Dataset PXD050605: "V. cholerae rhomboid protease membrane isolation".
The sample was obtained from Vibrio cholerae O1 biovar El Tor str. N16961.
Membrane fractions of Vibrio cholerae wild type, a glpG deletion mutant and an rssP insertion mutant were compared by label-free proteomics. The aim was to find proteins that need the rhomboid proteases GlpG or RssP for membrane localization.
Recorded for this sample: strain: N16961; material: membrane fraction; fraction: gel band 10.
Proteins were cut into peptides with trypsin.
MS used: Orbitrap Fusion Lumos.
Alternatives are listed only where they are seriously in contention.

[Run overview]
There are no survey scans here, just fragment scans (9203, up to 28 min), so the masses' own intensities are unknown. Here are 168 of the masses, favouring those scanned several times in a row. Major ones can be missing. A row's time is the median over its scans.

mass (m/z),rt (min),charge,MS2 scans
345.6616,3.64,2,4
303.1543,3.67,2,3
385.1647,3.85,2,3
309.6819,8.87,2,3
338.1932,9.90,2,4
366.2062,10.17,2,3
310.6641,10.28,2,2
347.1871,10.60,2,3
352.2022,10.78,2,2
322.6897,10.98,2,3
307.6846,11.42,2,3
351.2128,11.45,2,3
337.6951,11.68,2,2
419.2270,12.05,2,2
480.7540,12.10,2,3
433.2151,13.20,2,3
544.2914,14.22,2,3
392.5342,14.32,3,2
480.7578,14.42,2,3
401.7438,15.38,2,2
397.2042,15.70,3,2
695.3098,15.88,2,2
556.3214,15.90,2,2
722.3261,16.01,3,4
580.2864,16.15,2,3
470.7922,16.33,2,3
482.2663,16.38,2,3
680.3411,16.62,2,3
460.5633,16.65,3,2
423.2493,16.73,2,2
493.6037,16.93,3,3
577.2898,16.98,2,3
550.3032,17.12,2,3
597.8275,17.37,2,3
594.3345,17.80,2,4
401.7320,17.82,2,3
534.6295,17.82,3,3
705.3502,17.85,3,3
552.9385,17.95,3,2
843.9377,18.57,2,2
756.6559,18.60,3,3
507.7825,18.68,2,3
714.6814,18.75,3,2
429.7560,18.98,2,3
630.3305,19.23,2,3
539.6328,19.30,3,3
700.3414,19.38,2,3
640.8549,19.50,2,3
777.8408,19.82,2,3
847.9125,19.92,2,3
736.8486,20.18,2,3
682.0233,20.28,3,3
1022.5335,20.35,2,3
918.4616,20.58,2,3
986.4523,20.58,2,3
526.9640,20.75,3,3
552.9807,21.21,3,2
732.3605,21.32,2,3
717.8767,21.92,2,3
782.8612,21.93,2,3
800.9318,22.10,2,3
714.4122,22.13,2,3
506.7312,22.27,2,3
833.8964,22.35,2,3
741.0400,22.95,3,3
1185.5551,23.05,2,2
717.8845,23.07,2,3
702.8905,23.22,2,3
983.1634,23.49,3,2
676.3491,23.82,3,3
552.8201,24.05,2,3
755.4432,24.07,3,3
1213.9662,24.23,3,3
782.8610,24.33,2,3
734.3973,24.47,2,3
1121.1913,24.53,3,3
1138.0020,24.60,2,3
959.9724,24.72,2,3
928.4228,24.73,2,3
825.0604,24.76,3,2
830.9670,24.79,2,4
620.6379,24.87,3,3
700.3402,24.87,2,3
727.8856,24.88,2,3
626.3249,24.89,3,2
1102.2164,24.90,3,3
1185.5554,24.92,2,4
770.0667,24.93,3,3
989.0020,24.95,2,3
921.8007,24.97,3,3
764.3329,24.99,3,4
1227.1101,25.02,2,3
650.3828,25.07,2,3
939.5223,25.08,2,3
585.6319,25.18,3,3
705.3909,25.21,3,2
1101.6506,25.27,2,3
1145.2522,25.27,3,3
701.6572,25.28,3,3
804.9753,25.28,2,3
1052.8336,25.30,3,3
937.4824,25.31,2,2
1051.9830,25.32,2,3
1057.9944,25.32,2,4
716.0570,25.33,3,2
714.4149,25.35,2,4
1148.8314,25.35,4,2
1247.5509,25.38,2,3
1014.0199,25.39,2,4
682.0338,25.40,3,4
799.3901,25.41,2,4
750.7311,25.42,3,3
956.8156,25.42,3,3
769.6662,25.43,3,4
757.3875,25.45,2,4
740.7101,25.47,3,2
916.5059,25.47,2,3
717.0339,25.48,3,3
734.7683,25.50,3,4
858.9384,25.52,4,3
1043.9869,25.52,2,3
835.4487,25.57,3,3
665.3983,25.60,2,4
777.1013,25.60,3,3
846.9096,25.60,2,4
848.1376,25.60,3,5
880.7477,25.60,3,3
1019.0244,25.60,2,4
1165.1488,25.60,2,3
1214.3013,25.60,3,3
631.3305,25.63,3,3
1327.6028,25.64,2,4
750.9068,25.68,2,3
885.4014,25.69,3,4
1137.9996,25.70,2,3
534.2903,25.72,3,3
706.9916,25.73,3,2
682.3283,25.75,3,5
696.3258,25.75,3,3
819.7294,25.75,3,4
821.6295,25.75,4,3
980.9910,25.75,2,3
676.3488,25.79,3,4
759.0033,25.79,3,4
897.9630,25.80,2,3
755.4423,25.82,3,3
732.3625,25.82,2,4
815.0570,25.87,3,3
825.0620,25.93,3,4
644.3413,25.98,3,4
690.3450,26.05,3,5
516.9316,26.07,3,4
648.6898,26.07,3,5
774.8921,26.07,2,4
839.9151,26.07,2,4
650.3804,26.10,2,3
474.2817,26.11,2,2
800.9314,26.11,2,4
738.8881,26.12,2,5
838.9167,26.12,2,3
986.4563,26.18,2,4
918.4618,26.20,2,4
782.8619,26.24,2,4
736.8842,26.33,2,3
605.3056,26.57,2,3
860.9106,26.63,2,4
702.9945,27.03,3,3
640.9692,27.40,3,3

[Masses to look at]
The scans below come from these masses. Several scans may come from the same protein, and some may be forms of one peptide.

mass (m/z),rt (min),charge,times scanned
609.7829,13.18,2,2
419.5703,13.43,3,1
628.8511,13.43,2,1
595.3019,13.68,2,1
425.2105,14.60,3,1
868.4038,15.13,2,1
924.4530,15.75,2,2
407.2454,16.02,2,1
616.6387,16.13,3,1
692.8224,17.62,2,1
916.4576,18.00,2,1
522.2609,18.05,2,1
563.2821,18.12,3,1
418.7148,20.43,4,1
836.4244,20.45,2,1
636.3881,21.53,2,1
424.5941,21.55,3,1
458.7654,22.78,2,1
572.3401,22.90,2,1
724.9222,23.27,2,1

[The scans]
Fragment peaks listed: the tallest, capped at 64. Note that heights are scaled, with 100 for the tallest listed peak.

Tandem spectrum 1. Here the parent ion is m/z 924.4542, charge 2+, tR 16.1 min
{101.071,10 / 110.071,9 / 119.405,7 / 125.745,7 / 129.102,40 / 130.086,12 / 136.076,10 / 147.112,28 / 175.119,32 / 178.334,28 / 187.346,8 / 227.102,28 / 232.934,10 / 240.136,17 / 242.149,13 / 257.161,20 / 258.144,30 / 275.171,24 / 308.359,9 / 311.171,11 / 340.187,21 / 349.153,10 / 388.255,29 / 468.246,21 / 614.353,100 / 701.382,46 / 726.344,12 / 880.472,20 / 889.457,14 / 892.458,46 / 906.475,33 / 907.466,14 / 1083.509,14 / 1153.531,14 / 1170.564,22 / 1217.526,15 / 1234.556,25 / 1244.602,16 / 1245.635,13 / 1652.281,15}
Fragment assignments:
| m/z | ion |
|---|---|
| 101.071 | imm(Q) |
| 129.102 | y(1)-H2O |
| 130.086 | y(1)-NH3 |
| 147.112 | y(1) |
| 257.161 | y(2)-H2O |
| 258.144 | y(2)-NH3 |
| 275.171 | y(2) |
| 311.171 | b(3)-H2O |
| 340.187 | int. PEL |
| 388.255 | y(3) |
| 468.246 | int. PELQ |
| 614.353 | y(5) |
| 701.382 | y(6) |
| 892.458 | precursor-CH4SO^2 |
| 1217.526 | b(11)-NH3 |
| 1234.556 | b(11) |
Leading candidate: KAEQMGM(+15.99)QNLSPELQK
Match confidence: 0.50
Lower-ranked matches: KAEQM(+15.99)GMQNLSPELQK (0.40)
Too few site-determining ions to place the modification firmly.

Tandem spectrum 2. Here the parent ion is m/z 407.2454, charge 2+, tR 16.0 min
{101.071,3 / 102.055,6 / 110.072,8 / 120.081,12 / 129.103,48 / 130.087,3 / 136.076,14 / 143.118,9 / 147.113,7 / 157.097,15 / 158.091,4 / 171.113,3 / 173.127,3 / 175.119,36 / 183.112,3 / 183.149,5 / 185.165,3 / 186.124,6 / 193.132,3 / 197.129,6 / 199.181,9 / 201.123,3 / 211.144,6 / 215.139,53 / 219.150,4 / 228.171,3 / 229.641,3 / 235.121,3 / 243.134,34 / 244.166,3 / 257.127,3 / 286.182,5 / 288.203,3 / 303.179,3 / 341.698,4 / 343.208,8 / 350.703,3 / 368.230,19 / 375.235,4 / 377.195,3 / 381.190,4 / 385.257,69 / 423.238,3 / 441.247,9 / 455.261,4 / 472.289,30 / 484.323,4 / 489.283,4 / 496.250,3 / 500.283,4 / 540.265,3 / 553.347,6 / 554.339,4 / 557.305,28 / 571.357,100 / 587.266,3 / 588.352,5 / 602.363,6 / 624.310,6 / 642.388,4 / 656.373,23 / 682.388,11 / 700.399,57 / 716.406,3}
Fragment assignments:
| m/z | ion |
|---|---|
| 102.055 | imm(E) |
| 158.091 | y(1)-NH3 |
| 175.119 | y(1) |
| 183.149 | int. PL-CO |
| 211.144 | int. PL |
| 215.139 | a(2) |
| 243.134 | b(2) |
| 286.182 | y(5)^2 |
| 288.203 | y(2) |
| 341.698 | y(6)-H2O^2 |
| 350.703 | y(6)^2 |
| 368.230 | y(3)-NH3 |
| 385.257 | y(3) |
| 455.261 | y(4)-NH3 |
| 472.289 | y(4) |
| 553.347 | y(5)-H2O |
| 571.357 | y(5) |
| 682.388 | y(6)-H2O |
| 700.399 | y(6) |
Leading candidate: IEVSPLR
Match confidence: 0.99

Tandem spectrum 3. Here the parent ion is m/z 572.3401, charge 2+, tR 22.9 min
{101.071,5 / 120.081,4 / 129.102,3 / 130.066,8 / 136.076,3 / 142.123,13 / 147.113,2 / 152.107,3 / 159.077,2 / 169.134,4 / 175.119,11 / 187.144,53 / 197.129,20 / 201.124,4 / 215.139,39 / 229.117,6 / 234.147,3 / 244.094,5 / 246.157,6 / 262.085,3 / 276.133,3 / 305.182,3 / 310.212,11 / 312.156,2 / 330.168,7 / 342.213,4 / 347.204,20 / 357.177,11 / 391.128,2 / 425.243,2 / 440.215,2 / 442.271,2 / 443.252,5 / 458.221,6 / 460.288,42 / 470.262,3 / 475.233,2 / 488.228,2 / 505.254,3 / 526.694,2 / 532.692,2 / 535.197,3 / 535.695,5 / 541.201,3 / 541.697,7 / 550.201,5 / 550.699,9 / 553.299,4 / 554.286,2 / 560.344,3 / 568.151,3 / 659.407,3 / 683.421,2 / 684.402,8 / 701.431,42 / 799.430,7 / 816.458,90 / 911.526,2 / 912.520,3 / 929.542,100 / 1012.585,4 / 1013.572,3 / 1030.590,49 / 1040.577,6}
Fragment assignments:
| m/z | ion |
|---|---|
| 101.071 | imm(Q) |
| 175.119 | y(1) |
| 187.144 | a(2) |
| 197.129 | b(2)-H2O |
| 201.124 | int. LD-CO |
| 215.139 | b(2) |
| 229.117 | int. LD |
| 244.094 | int. DQ |
| 246.157 | y(2) |
| 310.212 | b(3)-H2O |
| 312.156 | int. TLD-H2O |
| 330.168 | int. TLD |
| 342.213 | y(6)-H2O^2 |
| 347.204 | y(3) |
| 357.177 | int. LDQ |
| 425.243 | b(4)-H2O |
| 443.252 | b(4) |
| 460.288 | y(4) |
| 470.262 | int. LDQI |
| 553.299 | b(5)-H2O |
| 554.286 | b(5)-NH3 |
| 683.421 | y(6)-H2O |
| 701.431 | y(6) |
| 799.430 | y(7)-NH3 |
| 816.458 | y(7) |
| 911.526 | y(8)-H2O |
| 912.520 | y(8)-NH3 |
| 929.542 | y(8) |
| 1012.585 | y(9)-H2O |
| 1013.572 | y(9)-NH3 |
| 1030.590 | y(9) |
Leading candidate: ITLDQILTAR
Match confidence: 0.99

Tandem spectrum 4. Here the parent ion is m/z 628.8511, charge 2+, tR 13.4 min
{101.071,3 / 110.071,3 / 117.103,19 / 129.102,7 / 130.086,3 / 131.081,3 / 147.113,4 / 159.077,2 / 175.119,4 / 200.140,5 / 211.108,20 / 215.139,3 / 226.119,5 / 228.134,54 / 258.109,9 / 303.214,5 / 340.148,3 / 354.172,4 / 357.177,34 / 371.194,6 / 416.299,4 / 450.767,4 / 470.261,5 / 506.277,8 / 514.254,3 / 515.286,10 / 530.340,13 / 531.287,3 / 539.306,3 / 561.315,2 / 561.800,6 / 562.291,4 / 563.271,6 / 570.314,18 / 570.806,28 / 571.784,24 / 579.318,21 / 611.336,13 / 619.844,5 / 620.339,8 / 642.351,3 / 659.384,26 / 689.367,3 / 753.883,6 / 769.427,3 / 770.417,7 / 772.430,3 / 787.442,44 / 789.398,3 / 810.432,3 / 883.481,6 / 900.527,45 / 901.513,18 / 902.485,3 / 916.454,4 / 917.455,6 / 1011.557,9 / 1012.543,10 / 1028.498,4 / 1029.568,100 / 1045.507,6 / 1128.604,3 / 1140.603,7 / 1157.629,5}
Fragment assignments:
| m/z | ion |
|---|---|
| 101.071 | imm(Q) |
| 129.102 | y(1)-H2O |
| 130.086 | y(1)-NH3 |
| 147.113 | y(1) |
| 200.140 | a(2) |
| 211.108 | b(2)-NH3 |
| 228.134 | b(2) |
| 258.109 | int. QE |
| 303.214 | y(2) |
| 340.148 | b(3)-NH3 |
| 357.177 | b(3) |
| 371.194 | int. QEL |
| 416.299 | y(3) |
| 450.767 | y(7)^2 |
| 470.261 | b(4) |
| 515.286 | y(8)^2 |
| 530.340 | y(4) |
| 570.314 | y(9)-H2O^2 |
| 570.806 | y(9)-NH3^2 |
| 579.318 | y(9)^2 |
| 619.844 | precursor-H2O^2 |
| 620.339 | precursor-NH3^2 |
| 642.351 | y(5)-NH3 |
| 659.384 | y(5) |
| 769.427 | y(6)-H2O |
| 770.417 | y(6)-NH3 |
| 787.442 | y(6) |
| 900.527 | y(7) |
| 1011.557 | y(8)-H2O |
| 1012.543 | y(8)-NH3 |
| 1029.568 | y(8) |
| 1140.603 | y(9)-NH3 |
| 1157.629 | y(9) |
Leading candidate: VQELQENLRK
Match confidence: 0.99

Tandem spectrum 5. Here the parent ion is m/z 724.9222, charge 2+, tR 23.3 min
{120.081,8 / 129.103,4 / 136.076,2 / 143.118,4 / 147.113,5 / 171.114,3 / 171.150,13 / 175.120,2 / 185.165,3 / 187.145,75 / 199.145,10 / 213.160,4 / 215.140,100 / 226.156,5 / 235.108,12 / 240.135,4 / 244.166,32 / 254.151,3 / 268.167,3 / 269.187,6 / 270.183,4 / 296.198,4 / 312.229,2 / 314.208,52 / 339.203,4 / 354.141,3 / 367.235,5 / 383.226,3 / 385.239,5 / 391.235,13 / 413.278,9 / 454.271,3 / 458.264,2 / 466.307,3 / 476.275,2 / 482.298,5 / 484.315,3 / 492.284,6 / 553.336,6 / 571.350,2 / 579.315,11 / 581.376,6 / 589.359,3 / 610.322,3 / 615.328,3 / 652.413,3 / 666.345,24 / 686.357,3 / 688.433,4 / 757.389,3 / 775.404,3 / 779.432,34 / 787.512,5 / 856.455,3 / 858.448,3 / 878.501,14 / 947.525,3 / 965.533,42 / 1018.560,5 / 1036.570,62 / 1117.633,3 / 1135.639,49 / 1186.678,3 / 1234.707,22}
Fragment assignments:
| m/z | ion |
|---|---|
| 120.081 | imm(F) |
| 129.103 | y(1)-H2O |
| 143.118 | int. VA-CO |
| 147.113 | y(1) |
| 171.114 | int. VA |
| 171.150 | int. VV-CO |
| 185.165 | int. LV-CO |
| 187.145 | a(2) |
| 199.145 | int. VV |
| 213.160 | int. LV |
| 215.140 | b(2) |
| 226.156 | y(2)-H2O |
| 244.166 | y(2) |
| 270.183 | int. VVA |
| 296.198 | b(3)-H2O |
| 312.229 | int. LVV |
| 314.208 | b(3) |
| 391.235 | y(3) |
| 413.278 | b(4) |
| 466.307 | b(5)-H2O |
| 484.315 | b(5) |
| 492.284 | y(4) |
| 553.336 | b(6)-H2O |
| 571.350 | b(6) |
| 579.315 | y(5) |
| 666.345 | y(6) |
| 779.432 | y(7) |
| 878.501 | y(8) |
| 947.525 | y(9)-H2O |
| 965.533 | y(9) |
| 1018.560 | y(10)-H2O |
| 1036.570 | y(10) |
| 1117.633 | y(11)-H2O |
| 1135.639 | y(11) |
| 1234.707 | y(12) |
Leading candidate: TLVVASVLSSTFPK
Match confidence: 0.99

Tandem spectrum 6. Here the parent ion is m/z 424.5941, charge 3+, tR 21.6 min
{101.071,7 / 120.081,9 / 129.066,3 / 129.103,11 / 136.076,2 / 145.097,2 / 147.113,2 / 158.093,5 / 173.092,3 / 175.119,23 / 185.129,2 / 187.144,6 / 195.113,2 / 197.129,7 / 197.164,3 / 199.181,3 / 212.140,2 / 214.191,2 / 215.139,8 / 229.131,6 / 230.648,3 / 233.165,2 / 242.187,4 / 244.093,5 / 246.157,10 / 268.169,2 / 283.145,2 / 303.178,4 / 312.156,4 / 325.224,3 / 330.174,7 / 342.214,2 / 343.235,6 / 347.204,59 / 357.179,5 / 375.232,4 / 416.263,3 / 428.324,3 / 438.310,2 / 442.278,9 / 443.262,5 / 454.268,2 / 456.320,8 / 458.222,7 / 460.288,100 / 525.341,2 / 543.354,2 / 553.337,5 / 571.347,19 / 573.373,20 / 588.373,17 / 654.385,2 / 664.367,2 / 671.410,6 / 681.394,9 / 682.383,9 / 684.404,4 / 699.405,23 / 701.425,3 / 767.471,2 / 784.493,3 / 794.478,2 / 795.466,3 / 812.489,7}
Compared with scan 3, this peptide measures about 128.09 Da heavier. Recurring here: that scan's y(1), y(2), y(3), y(4) and y(6). Shifted by that mass: that scan's b(2) to 343.235 (b(3) here), b(4) to 571.347 (b(5) here).
Fragment assignments:
| m/z | ion |
|---|---|
| 101.071 | imm(Q) |
| 145.097 | int. TA-CO |
| 158.093 | y(1)-NH3 |
| 173.092 | int. TA |
| 175.119 | y(1) |
| 187.144 | int. IT-CO |
| 197.129 | int. IT-H2O |
| 214.191 | a(2) |
| 215.139 | int. IT |
| 229.131 | y(2)-NH3 |
| 230.648 | y(4)^2 |
| 242.187 | b(2) |
| 244.093 | int. DQ |
| 246.157 | y(2) |
| 325.224 | b(3)-H2O |
| 330.174 | y(3)-NH3 |
| 342.214 | y(6)-H2O^2 |
| 343.235 | b(3) |
| 347.204 | y(3) |
| 357.179 | int. LDQ |
| 428.324 | a(4) |
| 438.310 | b(4)-H2O |
| 442.278 | y(4)-H2O |
| 443.262 | y(4)-NH3 |
| 456.320 | b(4) |
| 458.222 | int. TLDQ |
| 460.288 | y(4) |
| 543.354 | a(5) |
| 553.337 | b(5)-H2O |
| 571.347 | b(5) |
| 573.373 | y(5) |
| 671.410 | a(6) |
| 681.394 | b(6)-H2O |
| 682.383 | b(6)-NH3 |
| 684.404 | y(6)-NH3 |
| 699.405 | b(6) |
| 701.425 | y(6) |
| 784.493 | a(7) |
| 794.478 | b(7)-H2O |
| 795.466 | b(7)-NH3 |
| 812.489 | b(7) |
Leading candidate: KITLDQILTAR
Match confidence: 0.99

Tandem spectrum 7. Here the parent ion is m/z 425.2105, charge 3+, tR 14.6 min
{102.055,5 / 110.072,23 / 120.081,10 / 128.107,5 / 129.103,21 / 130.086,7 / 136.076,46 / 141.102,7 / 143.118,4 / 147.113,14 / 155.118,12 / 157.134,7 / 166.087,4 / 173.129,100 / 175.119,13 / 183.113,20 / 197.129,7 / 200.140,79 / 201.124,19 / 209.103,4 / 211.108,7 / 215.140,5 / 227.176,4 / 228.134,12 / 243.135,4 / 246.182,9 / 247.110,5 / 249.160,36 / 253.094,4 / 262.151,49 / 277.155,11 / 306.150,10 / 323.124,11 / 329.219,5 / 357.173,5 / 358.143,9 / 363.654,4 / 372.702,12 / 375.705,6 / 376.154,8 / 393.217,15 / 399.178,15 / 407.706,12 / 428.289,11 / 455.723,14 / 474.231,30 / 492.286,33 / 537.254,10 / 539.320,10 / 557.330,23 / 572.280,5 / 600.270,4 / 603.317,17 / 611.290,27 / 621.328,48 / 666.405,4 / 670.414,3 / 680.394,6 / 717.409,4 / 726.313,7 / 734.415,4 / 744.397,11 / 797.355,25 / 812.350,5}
Fragment assignments:
| m/z | ion |
|---|---|
| 110.072 | imm(H) |
| 136.076 | imm(Y) |
| 173.129 | a(2) |
| 175.119 | y(1) |
| 183.113 | b(2)-H2O |
| 201.124 | b(2) |
| 249.160 | int. IY-CO |
| 253.094 | int. DH |
| 262.151 | y(2) |
| 277.155 | int. IY |
| 306.150 | y(5)^2 |
| 399.178 | y(7)^2 |
| 455.723 | y(8)^2 |
| 474.231 | y(4) |
| 537.254 | y(9)^2 |
| 611.290 | y(5) |
| 726.313 | y(6) |
| 797.355 | y(7) |
Leading candidate: SIYLADHPDSR
Match confidence: 0.99
Looks chimeric with: NLEVM(+15.99)VK/2 at m/z 424.73, with y(1) 147.113, b(2) 228.134, y(2) 246.182, y(3) 393.217, y(4) 492.286, y(5) 621.328, y(6) 734.415

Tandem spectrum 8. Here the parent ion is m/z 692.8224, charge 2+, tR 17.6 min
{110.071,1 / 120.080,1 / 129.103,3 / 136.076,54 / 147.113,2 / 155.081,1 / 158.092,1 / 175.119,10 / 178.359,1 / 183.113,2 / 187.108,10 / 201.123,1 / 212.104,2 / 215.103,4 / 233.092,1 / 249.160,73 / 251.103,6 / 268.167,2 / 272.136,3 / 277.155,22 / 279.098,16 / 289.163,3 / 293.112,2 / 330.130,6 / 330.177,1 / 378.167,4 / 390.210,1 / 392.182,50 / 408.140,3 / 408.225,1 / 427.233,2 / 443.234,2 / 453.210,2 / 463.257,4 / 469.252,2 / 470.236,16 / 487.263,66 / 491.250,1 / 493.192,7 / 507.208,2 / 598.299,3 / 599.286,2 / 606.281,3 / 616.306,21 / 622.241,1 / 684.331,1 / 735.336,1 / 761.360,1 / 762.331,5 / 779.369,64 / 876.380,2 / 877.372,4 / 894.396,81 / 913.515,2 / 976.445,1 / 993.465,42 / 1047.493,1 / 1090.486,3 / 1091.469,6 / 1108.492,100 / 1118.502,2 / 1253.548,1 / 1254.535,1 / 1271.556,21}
Fragment assignments:
| m/z | ion |
|---|---|
| 136.076 | imm(Y) |
| 158.092 | y(1)-NH3 |
| 175.119 | y(1) |
| 187.108 | int. DV-CO |
| 215.103 | int. DV |
| 249.160 | a(2) |
| 251.103 | int. YD-CO |
| 272.136 | y(2)-NH3 |
| 277.155 | b(2) |
| 279.098 | int. YD |
| 289.163 | y(2) |
| 293.112 | int. YE |
| 330.130 | int. DVD |
| 378.167 | int. YDV |
| 390.210 | y(3) |
| 392.182 | b(3) |
| 408.140 | int. DYE |
| 463.257 | a(4) |
| 469.252 | y(4)-H2O |
| 470.236 | y(4)-NH3 |
| 487.263 | y(4) |
| 491.250 | b(4) |
| 493.192 | int. YDVD |
| 507.208 | int. VDYE |
| 598.299 | y(5)-H2O |
| 606.281 | b(5) |
| 616.306 | y(5) |
| 761.360 | y(6)-H2O |
| 779.369 | y(6) |
| 876.380 | y(7)-H2O |
| 877.372 | y(7)-NH3 |
| 894.396 | y(7) |
| 976.445 | y(8)-NH3 |
| 993.465 | y(8) |
| 1090.486 | y(9)-H2O |
| 1091.469 | y(9)-NH3 |
| 1108.492 | y(9) |
| 1253.548 | y(10)-H2O |
| 1254.535 | y(10)-NH3 |
| 1271.556 | y(10) |
Leading candidate: IYDVDYEPTNR
Match confidence: 0.99

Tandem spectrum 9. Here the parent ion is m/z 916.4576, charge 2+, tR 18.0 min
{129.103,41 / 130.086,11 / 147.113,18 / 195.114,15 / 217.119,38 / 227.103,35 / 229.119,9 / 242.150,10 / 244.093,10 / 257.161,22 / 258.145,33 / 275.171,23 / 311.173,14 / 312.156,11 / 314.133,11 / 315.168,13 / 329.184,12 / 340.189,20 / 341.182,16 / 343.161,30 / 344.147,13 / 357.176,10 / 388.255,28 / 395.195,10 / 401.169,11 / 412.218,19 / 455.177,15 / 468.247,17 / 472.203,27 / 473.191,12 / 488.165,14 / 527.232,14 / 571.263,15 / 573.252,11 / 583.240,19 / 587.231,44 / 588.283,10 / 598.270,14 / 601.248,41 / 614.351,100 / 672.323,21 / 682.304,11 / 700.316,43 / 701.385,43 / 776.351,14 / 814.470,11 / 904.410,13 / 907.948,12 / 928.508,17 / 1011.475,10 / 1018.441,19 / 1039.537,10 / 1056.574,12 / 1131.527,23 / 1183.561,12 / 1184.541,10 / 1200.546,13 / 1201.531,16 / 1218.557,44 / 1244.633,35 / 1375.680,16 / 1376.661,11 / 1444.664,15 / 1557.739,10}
Fragment assignments:
| m/z | ion |
|---|---|
| 129.103 | y(1)-H2O |
| 130.086 | y(1)-NH3 |
| 147.113 | y(1) |
| 227.103 | int. PE |
| 242.150 | int. LQ |
| 257.161 | y(2)-H2O |
| 258.145 | y(2)-NH3 |
| 275.171 | y(2) |
| 311.173 | b(3)-H2O |
| 312.156 | b(3)-NH3 |
| 314.133 | int. SPE |
| 315.168 | int. NLS |
| 329.184 | b(3) |
| 340.189 | int. PEL |
| 388.255 | y(3) |
| 412.218 | int. NLSP |
| 468.247 | int. PELQ |
| 571.263 | b(5)-NH3 |
| 588.283 | b(5) |
| 614.351 | y(5) |
| 701.385 | y(6) |
| 776.351 | b(7) |
| 814.470 | y(7) |
| 904.410 | b(8) |
| 907.948 | precursor-NH3^2 |
| 928.508 | y(8) |
| 1018.441 | b(9) |
| 1039.537 | y(9)-NH3 |
| 1056.574 | y(9) |
| 1131.527 | b(10) |
| 1200.546 | b(11)-H2O |
| 1201.531 | b(11)-NH3 |
| 1218.557 | b(11) |
| 1244.633 | y(11) |
| 1375.680 | y(12) |
| 1444.664 | b(13) |
| 1557.739 | b(14) |
Leading candidate: KAEQMGMQNLSPELQK
Match confidence: 0.99

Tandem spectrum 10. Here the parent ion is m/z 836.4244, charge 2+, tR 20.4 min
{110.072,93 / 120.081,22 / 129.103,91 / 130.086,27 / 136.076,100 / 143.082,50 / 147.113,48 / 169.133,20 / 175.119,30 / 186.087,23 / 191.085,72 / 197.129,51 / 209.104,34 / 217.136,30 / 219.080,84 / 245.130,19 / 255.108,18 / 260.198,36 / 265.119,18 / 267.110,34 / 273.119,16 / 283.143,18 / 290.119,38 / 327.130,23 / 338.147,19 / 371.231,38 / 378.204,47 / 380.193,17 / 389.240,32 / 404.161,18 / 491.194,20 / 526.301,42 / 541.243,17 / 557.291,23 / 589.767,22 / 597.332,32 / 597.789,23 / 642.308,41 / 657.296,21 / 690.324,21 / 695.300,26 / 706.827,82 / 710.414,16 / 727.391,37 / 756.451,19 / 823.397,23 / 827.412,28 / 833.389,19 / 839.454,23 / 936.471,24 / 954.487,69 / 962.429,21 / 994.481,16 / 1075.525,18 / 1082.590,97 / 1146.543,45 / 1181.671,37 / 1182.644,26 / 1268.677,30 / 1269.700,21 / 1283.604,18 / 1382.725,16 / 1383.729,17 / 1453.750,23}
Fragment assignments:
| m/z | ion |
|---|---|
| 110.072 | imm(H) |
| 129.103 | y(1)-H2O |
| 130.086 | y(1)-NH3 |
| 147.113 | y(1) |
| 186.087 | int. AN |
| 191.085 | a(2) |
| 209.104 | int. AH |
| 219.080 | b(2) |
| 255.108 | int. ANS-H2O |
| 260.198 | y(2) |
| 267.110 | int. HE |
| 273.119 | int. ANS |
| 290.119 | b(3) |
| 338.147 | int. AHE |
| 371.231 | y(3)-H2O |
| 380.193 | int. HEL |
| 389.240 | y(3) |
| 404.161 | b(4) |
| 491.194 | b(5) |
| 526.301 | y(4) |
| 597.332 | y(5) |
| 642.308 | b(12)^2 |
| 706.827 | b(13)^2 |
| 710.414 | y(6) |
| 727.391 | y(13)^2 |
| 827.412 | precursor-H2O^2 |
| 833.389 | b(8) |
| 839.454 | y(7) |
| 936.471 | y(8)-H2O |
| 954.487 | y(8) |
| 962.429 | b(9) |
| 1075.525 | b(10) |
| 1082.590 | y(9) |
| 1146.543 | b(11) |
| 1181.671 | y(10) |
| 1268.677 | y(11) |
| 1283.604 | b(12) |
| 1382.725 | y(12) |
| 1383.729 | y(12) isotope |
| 1453.750 | y(13) |
Leading candidate: SMANSVKDELAHELK
Match confidence: 0.99

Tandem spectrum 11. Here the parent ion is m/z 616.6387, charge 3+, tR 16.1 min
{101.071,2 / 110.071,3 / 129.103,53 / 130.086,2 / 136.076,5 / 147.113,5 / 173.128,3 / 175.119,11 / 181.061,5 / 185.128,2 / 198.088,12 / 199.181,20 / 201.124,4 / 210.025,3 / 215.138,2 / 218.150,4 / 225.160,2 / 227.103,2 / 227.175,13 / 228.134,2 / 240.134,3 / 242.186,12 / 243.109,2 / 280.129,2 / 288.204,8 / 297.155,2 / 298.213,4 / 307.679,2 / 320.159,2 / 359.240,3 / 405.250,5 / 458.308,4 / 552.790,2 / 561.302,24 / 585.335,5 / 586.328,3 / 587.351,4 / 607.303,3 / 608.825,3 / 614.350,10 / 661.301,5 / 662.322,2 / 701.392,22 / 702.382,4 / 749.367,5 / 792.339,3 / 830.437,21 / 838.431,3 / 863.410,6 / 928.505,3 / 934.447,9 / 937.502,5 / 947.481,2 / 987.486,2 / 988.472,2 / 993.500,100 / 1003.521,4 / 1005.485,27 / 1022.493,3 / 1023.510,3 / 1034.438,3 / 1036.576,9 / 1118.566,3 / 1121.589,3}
Relative to scan 9, the neutral mass is about 15.99 Da heavier. The peaks in common include that scan's y(1), y(5) and y(8). Moved by the same mass: that scan's b(7) to 792.339, b(9) to 1034.438.
Fragment assignments:
| m/z | ion |
|---|---|
| 101.071 | imm(Q) |
| 129.103 | y(1)-H2O |
| 130.086 | y(1)-NH3 |
| 147.113 | y(1) |
| 307.679 | y(5)^2 |
| 614.350 | y(5) |
| 661.301 | b(6) |
| 792.339 | b(7) |
| 928.505 | y(8) |
| 1034.438 | b(9) |
Leading candidate: KAEQM(+15.99)GMQNLSPELQK
Match confidence: 0.80
Lower-ranked matches: KAEQMGM(+15.99)QNLSPELQK (0.10)
Too few site-determining ions to place the modification firmly.

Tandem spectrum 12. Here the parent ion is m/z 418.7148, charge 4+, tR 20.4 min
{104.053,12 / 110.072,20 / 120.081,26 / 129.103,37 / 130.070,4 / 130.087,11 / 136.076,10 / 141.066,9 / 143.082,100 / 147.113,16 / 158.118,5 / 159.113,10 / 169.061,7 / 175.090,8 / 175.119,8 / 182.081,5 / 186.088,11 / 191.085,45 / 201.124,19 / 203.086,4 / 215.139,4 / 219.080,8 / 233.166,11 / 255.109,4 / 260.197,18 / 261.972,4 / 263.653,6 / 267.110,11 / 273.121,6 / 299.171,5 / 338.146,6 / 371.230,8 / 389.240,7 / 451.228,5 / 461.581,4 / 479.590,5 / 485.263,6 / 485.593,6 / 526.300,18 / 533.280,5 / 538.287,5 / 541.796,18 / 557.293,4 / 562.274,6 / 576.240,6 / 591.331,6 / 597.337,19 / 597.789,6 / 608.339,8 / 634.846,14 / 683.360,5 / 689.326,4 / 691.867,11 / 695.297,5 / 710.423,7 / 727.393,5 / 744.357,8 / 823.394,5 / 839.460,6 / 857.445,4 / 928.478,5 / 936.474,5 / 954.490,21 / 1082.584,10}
Same neutral mass as scan 10, at another charge and at about the same time. The peaks in common include that scan's y(3), y(4), y(5), y(6), y(7), y(8), y(9) and y(13)^2.
Fragment assignments:
| m/z | ion |
|---|---|
| 104.053 | imm(M) |
| 110.072 | imm(H) |
| 129.103 | y(1)-H2O |
| 130.087 | y(1)-NH3 |
| 147.113 | y(1) |
| 175.090 | int. MA-CO |
| 186.088 | int. AN |
| 191.085 | a(2) |
| 203.086 | int. MA |
| 219.080 | b(2) |
| 255.109 | int. ANS-H2O |
| 260.197 | y(2) |
| 263.653 | y(4)^2 |
| 267.110 | int. HE |
| 273.121 | int. ANS |
| 299.171 | y(5)^2 |
| 338.146 | int. AHE |
| 371.230 | y(3)-H2O |
| 389.240 | y(3) |
| 451.228 | int. ELAH |
| 461.581 | y(12)^3 |
| 485.263 | y(13)^3 |
| 485.593 | y(13)^3 isotope |
| 526.300 | y(4) |
| 533.280 | y(9)-NH3^2 |
| 541.796 | y(9)^2 |
| 591.331 | y(10)^2 |
| 597.337 | y(5) |
| 634.846 | y(11)^2 |
| 683.360 | y(12)-NH3^2 |
| 691.867 | y(12)^2 |
| 710.423 | y(6) |
| 727.393 | y(13)^2 |
| 839.460 | y(7) |
| 936.474 | y(8)-H2O |
| 954.490 | y(8) |
| 1082.584 | y(9) |
Leading candidate: SMANSVKDELAHELK
Match confidence: 0.99

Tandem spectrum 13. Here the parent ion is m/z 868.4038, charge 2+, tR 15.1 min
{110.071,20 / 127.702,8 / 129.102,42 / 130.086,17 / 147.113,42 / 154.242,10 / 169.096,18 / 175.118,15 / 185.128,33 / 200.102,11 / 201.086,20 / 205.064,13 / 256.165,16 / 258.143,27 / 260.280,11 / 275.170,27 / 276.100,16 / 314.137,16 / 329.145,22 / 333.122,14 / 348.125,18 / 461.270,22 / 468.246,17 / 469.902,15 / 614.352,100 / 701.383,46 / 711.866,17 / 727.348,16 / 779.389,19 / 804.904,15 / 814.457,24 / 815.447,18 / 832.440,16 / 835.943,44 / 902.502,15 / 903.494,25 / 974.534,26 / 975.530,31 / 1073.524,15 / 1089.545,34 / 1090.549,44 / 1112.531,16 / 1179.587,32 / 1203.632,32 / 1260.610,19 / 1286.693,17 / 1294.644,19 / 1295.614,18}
Against scan 9, the neutral mass is about 96.11 Da lighter. Recurring here: scan 9's y(1), y(2), y(5), y(6) and y(7).
Fragment assignments:
| m/z | ion |
|---|---|
| 129.102 | y(1)-H2O |
| 130.086 | y(1)-NH3 |
| 147.113 | y(1) |
| 201.086 | b(2) |
| 258.143 | y(2)-NH3 |
| 275.170 | y(2) |
| 329.145 | b(3) |
| 333.122 | int. QM(+15.99)G |
| 468.246 | int. PELQ |
| 614.352 | y(5) |
| 701.383 | y(6) |
| 814.457 | y(7) |
| 1260.610 | y(11) |
Leading candidate: AEQM(+15.99)GM(+15.99)QNLSPELQK
Match confidence: 0.99

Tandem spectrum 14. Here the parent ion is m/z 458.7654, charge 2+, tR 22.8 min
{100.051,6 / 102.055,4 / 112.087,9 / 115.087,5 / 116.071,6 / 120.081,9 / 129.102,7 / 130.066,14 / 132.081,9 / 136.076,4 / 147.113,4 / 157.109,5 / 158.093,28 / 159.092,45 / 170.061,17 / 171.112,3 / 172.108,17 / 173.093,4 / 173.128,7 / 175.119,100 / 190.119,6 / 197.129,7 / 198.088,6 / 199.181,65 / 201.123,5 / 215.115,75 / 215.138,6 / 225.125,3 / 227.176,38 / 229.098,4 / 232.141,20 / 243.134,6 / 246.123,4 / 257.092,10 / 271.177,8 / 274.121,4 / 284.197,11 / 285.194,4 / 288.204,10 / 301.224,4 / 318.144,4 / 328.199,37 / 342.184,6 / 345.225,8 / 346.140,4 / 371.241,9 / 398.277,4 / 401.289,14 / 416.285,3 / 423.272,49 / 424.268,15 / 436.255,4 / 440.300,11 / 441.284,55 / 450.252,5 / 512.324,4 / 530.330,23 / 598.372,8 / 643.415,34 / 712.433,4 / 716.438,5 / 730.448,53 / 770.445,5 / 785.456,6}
Fragment assignments:
| m/z | ion |
|---|---|
| 102.055 | imm(E) |
| 112.087 | imm(R-NH3) |
| 157.109 | y(1)-H2O |
| 158.093 | y(1)-NH3 |
| 159.092 | imm(W) |
| 175.119 | y(1) |
| 246.123 | a(2) |
| 271.177 | y(2)-NH3 |
| 274.121 | b(2) |
| 288.204 | y(2) |
| 401.289 | y(3) |
| 450.252 | precursor-NH3^2 |
| 512.324 | y(4)-H2O |
| 530.330 | y(4) |
| 643.415 | y(5) |
| 712.433 | y(6)-H2O |
| 730.448 | y(6) |
Leading candidate: WSLELLR
Match confidence: 0.50
Lower-ranked matches: WSIEIIR (0.50)
These differ only by I and L, which have the same mass.

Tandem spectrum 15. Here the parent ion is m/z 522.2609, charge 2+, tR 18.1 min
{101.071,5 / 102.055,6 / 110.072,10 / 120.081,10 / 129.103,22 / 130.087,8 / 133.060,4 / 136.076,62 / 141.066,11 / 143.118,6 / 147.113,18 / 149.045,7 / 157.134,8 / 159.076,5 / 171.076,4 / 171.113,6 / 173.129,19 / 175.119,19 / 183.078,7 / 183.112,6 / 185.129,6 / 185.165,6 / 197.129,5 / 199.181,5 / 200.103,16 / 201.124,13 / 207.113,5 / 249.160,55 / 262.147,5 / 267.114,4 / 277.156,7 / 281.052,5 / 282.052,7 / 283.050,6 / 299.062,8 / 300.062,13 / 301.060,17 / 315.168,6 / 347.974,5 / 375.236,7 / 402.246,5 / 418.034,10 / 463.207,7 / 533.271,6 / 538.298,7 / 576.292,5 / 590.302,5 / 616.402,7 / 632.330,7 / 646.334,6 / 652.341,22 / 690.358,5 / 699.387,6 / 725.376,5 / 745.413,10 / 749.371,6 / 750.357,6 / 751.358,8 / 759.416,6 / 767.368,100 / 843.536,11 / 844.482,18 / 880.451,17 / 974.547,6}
Fragment assignments:
| m/z | ion |
|---|---|
| 136.076 | imm(Y) |
| 173.129 | int. LS-CO |
| 175.119 | y(1) |
| 183.112 | int. LS-H2O |
| 201.124 | int. LS |
| 249.160 | a(2) |
| 262.147 | y(2) |
| 277.156 | b(2) |
| 375.236 | y(3) |
| 538.298 | y(4) |
| 652.341 | y(5) |
| 767.368 | y(6) |
| 880.451 | y(7) |
Leading candidate: YIDNYLSR
Match confidence: 0.99

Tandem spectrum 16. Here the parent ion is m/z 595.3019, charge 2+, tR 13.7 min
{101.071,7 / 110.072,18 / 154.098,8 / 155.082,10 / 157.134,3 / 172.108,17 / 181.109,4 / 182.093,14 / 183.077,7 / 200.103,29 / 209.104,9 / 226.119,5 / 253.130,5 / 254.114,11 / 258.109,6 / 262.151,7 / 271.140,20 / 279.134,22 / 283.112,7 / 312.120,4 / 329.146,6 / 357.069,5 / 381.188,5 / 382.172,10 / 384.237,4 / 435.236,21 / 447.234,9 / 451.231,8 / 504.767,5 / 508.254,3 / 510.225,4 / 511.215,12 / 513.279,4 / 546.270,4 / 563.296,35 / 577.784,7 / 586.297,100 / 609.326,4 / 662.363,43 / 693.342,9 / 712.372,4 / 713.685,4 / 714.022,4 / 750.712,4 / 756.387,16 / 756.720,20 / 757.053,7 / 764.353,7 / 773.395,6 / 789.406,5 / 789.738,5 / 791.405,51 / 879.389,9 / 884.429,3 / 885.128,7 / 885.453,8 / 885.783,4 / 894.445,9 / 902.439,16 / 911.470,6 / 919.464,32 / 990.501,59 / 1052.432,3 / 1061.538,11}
Fragment assignments:
| m/z | ion |
|---|---|
| 101.071 | a(1) |
| 172.108 | a(2) |
| 182.093 | b(2)-H2O |
| 183.077 | b(2)-NH3 |
| 200.103 | b(2) |
| 253.130 | b(3)-H2O |
| 254.114 | b(3)-NH3 |
| 258.109 | int. QE |
| 271.140 | b(3) |
| 279.134 | y(2) |
| 329.146 | int. AQE |
| 381.188 | b(4)-H2O |
| 382.172 | b(4)-NH3 |
| 384.237 | int. VQR |
| 435.236 | y(3) |
| 447.234 | b(8)-H2O^2 |
| 451.231 | y(7)-H2O^2 |
| 504.767 | b(9)^2 |
| 511.215 | b(5)-NH3 |
| 513.279 | int. EVQR |
| 546.270 | y(4)-NH3 |
| 563.296 | y(4) |
| 586.297 | precursor-H2O^2 |
| 662.363 | y(5) |
| 773.395 | y(6)-H2O |
| 791.405 | y(6) |
| 894.445 | b(8)-NH3 |
| 902.439 | y(7)-NH3 |
| 911.470 | b(8) |
| 919.464 | y(7) |
| 990.501 | y(8) |
| 1061.538 | y(9) |
Leading candidate: QAAQEVQRPY
Match confidence: 0.99

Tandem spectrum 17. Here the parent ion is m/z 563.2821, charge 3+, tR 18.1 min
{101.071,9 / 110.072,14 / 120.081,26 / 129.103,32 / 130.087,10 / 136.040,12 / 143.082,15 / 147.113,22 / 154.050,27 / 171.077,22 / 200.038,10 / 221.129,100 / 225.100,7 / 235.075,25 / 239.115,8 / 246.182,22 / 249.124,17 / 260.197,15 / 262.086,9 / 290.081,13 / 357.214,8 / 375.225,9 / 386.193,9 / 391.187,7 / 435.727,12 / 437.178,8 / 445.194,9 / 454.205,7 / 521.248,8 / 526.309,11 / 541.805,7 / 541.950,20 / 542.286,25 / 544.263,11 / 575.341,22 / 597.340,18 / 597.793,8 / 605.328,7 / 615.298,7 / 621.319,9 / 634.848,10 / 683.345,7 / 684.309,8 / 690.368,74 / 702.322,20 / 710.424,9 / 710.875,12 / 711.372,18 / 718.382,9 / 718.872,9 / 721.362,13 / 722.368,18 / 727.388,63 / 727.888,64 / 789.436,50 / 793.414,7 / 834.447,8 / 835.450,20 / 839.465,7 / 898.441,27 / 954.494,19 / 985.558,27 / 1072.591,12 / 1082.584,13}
Compared with scan 10, this peptide measures about 15.99 Da heavier. Shared peaks include scan 10's y(1), y(2), y(5), y(6), y(7), y(8), y(9) and y(13)^2. Shifted by that mass: scan 10's b(2) to 235.075.
Fragment assignments:
| m/z | ion |
|---|---|
| 110.072 | imm(H) |
| 129.103 | y(1)-H2O |
| 130.087 | y(1)-NH3 |
| 147.113 | y(1) |
| 171.077 | b(2)-CH4SO |
| 235.075 | b(2) |
| 260.197 | y(2) |
| 541.950 | precursor-CH4SO^3 |
| 542.286 | precursor-CH4SO^3 isotope |
| 597.340 | y(5) |
| 634.848 | y(11)^2 |
| 710.424 | y(6) |
| 718.382 | y(13)-H2O^2 |
| 718.872 | y(13)-NH3^2 |
| 727.388 | y(13)^2 |
| 727.888 | y(13)^2 isotope |
| 839.465 | y(7) |
| 954.494 | y(8) |
| 1082.584 | y(9) |
Leading candidate: SM(+15.99)ANSVKDELAHELK
Match confidence: 0.99

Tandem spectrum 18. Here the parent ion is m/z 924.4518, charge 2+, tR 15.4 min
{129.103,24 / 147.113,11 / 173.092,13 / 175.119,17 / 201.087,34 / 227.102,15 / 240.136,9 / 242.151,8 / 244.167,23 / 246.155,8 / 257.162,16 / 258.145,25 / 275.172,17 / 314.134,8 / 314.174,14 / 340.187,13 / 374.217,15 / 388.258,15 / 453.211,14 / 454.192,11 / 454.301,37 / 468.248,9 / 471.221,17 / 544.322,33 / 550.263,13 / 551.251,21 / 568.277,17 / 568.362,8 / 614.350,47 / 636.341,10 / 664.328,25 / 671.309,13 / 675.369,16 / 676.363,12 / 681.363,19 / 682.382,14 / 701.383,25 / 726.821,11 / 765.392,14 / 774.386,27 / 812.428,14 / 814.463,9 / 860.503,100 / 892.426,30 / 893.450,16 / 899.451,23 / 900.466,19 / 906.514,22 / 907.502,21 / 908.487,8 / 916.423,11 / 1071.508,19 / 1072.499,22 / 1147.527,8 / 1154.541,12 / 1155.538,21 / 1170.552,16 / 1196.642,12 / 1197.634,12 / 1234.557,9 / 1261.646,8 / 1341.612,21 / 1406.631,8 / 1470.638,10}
Fragment assignments:
| m/z | ion |
|---|---|
| 129.103 | y(1)-H2O |
| 147.113 | y(1) |
| 257.162 | y(2)-H2O |
| 258.145 | y(2)-NH3 |
| 275.172 | y(2) |
| 388.258 | y(3) |
| 614.350 | y(5) |
| 701.383 | y(6) |
| 814.463 | y(7) |
| 1147.527 | b(10) |
| 1170.552 | b(11)-CH4SO |
| 1234.557 | b(11) |
Leading candidate: KAEQMGM(+15.99)QNLSPELQK
Match confidence: 0.50
Lower-ranked matches: KAEQM(+15.99)GMQNLSPELQK (0.40)
Too few site-determining ions to place the modification firmly.

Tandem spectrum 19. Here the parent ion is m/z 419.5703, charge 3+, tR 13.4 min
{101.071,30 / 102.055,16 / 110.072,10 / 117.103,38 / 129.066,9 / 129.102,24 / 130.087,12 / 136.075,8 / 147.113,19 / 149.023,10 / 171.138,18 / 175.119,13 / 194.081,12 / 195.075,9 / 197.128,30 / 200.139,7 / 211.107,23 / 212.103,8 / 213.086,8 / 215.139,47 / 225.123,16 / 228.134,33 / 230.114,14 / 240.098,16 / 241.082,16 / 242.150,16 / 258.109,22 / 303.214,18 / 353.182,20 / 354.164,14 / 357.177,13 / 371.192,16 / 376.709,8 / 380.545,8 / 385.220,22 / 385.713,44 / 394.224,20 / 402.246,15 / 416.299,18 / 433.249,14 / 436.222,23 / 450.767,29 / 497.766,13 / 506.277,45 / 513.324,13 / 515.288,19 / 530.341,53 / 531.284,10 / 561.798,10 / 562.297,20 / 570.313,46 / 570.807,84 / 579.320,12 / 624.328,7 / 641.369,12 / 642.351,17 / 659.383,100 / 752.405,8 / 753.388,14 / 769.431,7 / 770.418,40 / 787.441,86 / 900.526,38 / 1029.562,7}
The same neutral mass as scan 4, at another charge and at about the same time. Recurring here: that scan's y(4), y(5), y(6), y(7), y(7)^2, y(8), y(8)^2 and y(9)^2.
Fragment assignments:
| m/z | ion |
|---|---|
| 101.071 | imm(Q) |
| 102.055 | imm(E) |
| 129.102 | y(1)-H2O |
| 130.087 | y(1)-NH3 |
| 147.113 | y(1) |
| 200.139 | a(2) |
| 211.107 | b(2)-NH3 |
| 228.134 | b(2) |
| 230.114 | int. QE-CO |
| 240.098 | int. QE-H2O |
| 242.150 | int. LQ |
| 258.109 | int. QE |
| 303.214 | y(2) |
| 353.182 | int. QEL-H2O |
| 357.177 | b(3) |
| 371.192 | int. QEL |
| 385.220 | y(6)-H2O^2 |
| 385.713 | y(6)-NH3^2 |
| 394.224 | y(6)^2 |
| 416.299 | y(3) |
| 450.767 | y(7)^2 |
| 515.288 | y(8)^2 |
| 530.341 | y(4) |
| 570.313 | y(9)-H2O^2 |
| 570.807 | y(9)-NH3^2 |
| 579.320 | y(9)^2 |
| 641.369 | y(5)-H2O |
| 642.351 | y(5)-NH3 |
| 659.383 | y(5) |
| 769.431 | y(6)-H2O |
| 770.418 | y(6)-NH3 |
| 787.441 | y(6) |
| 900.526 | y(7) |
| 1029.562 | y(8) |
Leading candidate: VQELQENLRK
Match confidence: 0.99

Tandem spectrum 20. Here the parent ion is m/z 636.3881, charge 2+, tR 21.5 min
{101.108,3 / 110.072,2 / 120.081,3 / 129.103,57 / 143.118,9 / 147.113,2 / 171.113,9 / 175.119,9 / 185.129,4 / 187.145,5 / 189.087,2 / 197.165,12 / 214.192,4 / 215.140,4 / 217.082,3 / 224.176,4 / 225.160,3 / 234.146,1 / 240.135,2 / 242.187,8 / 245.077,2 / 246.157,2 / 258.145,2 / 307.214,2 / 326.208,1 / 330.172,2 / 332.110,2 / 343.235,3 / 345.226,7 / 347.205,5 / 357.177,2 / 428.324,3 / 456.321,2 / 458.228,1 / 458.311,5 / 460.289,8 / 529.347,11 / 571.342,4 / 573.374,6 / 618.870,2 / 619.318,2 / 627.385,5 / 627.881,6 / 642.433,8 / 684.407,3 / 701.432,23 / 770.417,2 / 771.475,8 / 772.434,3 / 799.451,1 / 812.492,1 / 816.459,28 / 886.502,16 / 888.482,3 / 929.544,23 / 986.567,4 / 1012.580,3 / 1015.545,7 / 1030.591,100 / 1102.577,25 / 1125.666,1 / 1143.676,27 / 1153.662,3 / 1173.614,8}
Same neutral mass as scan 6, in a different charge state and at about the same time. Shared peaks include that scan's b(5), b(7), y(1), y(2), y(3), y(4), y(5) and y(6).
Fragment assignments:
| m/z | ion |
|---|---|
| 101.108 | a(1) |
| 175.119 | y(1) |
| 187.145 | int. IT-CO |
| 214.192 | a(2) |
| 215.140 | int. IT |
| 224.176 | b(2)-H2O |
| 225.160 | b(2)-NH3 |
| 242.187 | b(2) |
| 246.157 | y(2) |
| 326.208 | b(3)-NH3 |
| 343.235 | b(3) |
| 347.205 | y(3) |
| 357.177 | int. LDQ |
| 428.324 | a(4) |
| 456.321 | b(4) |
| 458.228 | int. TLDQ |
| 460.289 | y(4) |
| 571.342 | b(5) |
| 573.374 | y(5) |
| 627.385 | precursor-H2O^2 |
| 627.881 | precursor-NH3^2 |
| 684.407 | y(6)-NH3 |
| 701.432 | y(6) |
| 812.492 | b(7) |
| 816.459 | y(7) |
| 929.544 | y(8) |
| 1012.580 | y(9)-H2O |
| 1030.591 | y(9) |
| 1125.666 | y(10)-H2O |
| 1143.676 | y(10) |
Leading candidate: KITLDQILTAR
Match confidence: 0.99
Looks chimeric with: VASEDELAIGLR/2 at m/z 636.84, with b(2) 171.113, b(3) 258.145, y(3) 345.226, y(4) 458.311, y(5) 529.347, y(6) 642.433, y(7) 771.475, y(8) 886.502, y(9) 1015.545, y(10) 1102.577, y(11) 1173.614

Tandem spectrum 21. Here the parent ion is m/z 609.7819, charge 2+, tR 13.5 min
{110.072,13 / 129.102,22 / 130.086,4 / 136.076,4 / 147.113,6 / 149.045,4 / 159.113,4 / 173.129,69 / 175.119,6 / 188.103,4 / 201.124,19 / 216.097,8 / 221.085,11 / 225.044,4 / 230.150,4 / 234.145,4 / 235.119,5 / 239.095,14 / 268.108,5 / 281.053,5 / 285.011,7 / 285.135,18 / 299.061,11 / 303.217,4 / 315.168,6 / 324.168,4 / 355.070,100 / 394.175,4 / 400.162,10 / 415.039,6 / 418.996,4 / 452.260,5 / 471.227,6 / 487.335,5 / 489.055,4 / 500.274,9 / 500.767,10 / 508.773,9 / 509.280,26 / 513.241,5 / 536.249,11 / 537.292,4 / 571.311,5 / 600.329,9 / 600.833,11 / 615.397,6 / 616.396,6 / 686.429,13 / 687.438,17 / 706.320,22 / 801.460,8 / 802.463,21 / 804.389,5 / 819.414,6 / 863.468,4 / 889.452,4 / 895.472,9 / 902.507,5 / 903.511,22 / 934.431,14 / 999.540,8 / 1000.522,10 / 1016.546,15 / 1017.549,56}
Fragment assignments:
| m/z | ion |
|---|---|
| 110.072 | imm(H) |
| 129.102 | y(1)-H2O |
| 130.086 | y(1)-NH3 |
| 147.113 | y(1) |
| 234.145 | y(2) |
| 285.135 | b(2) |
| 394.175 | y(3) |
| 400.162 | b(3) |
| 513.241 | b(4) |
| 536.249 | y(9)^2 |
| 706.320 | y(6) |
| 934.431 | y(8) |
Leading candidate: FHDIPNTC(+57.02)SK
Match confidence: 0.99

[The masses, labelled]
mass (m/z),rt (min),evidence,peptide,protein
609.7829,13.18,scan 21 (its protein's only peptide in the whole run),FHDIPNTC(+57.02)SK,pyrF (rests on one peptide)
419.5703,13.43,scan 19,VQELQENLRK,tatB
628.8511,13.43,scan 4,VQELQENLRK,tatB
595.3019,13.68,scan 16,QAAQEVQRPY,tatB
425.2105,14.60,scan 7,SIYLADHPDSR,HDOD domain-containing protein (Q9KND1)
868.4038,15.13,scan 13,AEQM(+15.99)GM(+15.99)QNLSPELQK,tatB
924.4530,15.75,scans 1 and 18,KAEQMGM(+15.99)QNLSPELQK (site uncertain),tatB
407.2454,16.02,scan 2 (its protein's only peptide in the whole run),IEVSPLR,Sigma-54 dependent response regulator (Q9KRW2) (rests on one peptide)
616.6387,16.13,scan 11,KAEQM(+15.99)GMQNLSPELQK (site uncertain),tatB
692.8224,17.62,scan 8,IYDVDYEPTNR,Membrane-bound lytic murein transglycosylase C (Q9KUR5)
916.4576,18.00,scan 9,KAEQMGMQNLSPELQK,tatB
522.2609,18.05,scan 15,YIDNYLSR,Membrane-bound lytic murein transglycosylase C (Q9KUR5)
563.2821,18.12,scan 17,SM(+15.99)ANSVKDELAHELK,tatB
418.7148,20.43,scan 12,SMANSVKDELAHELK,tatB
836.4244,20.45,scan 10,SMANSVKDELAHELK,tatB
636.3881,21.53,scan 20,KITLDQILTAR,HDOD domain-containing protein (Q9KND1)
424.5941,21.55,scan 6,KITLDQILTAR,HDOD domain-containing protein (Q9KND1)
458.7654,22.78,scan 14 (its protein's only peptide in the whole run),WSLELLR (I or L uncertain),lipA (rests on one peptide)
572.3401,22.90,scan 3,ITLDQILTAR,HDOD domain-containing protein (Q9KND1)
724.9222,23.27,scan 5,TLVVASVLSSTFPK,HDOD domain-containing protein (Q9KND1)

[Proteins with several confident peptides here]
- Scans 1, 4, 9, 10, 11, 12, 13, 16, 17, 18 and 19: 5 peptides of Sec-independent protein translocase protein TatB (tatB, P57063). These scans cover residues 41-80 and 87-96 of its 133 residues.
- Scans 3, 5, 6, 7 and 20: 4 peptides of HDOD domain-containing protein (VC_A0034, Q9KND1). These scans cover residues 54-64, 97-110 and 251-261 of its 290 residues.
- Scans 8 and 15: 2 peptides of Membrane-bound lytic murein transglycosylase C (VC_0450, Q9KUR5). These scans cover residues 45-55 and 105-112 of its 396 residues.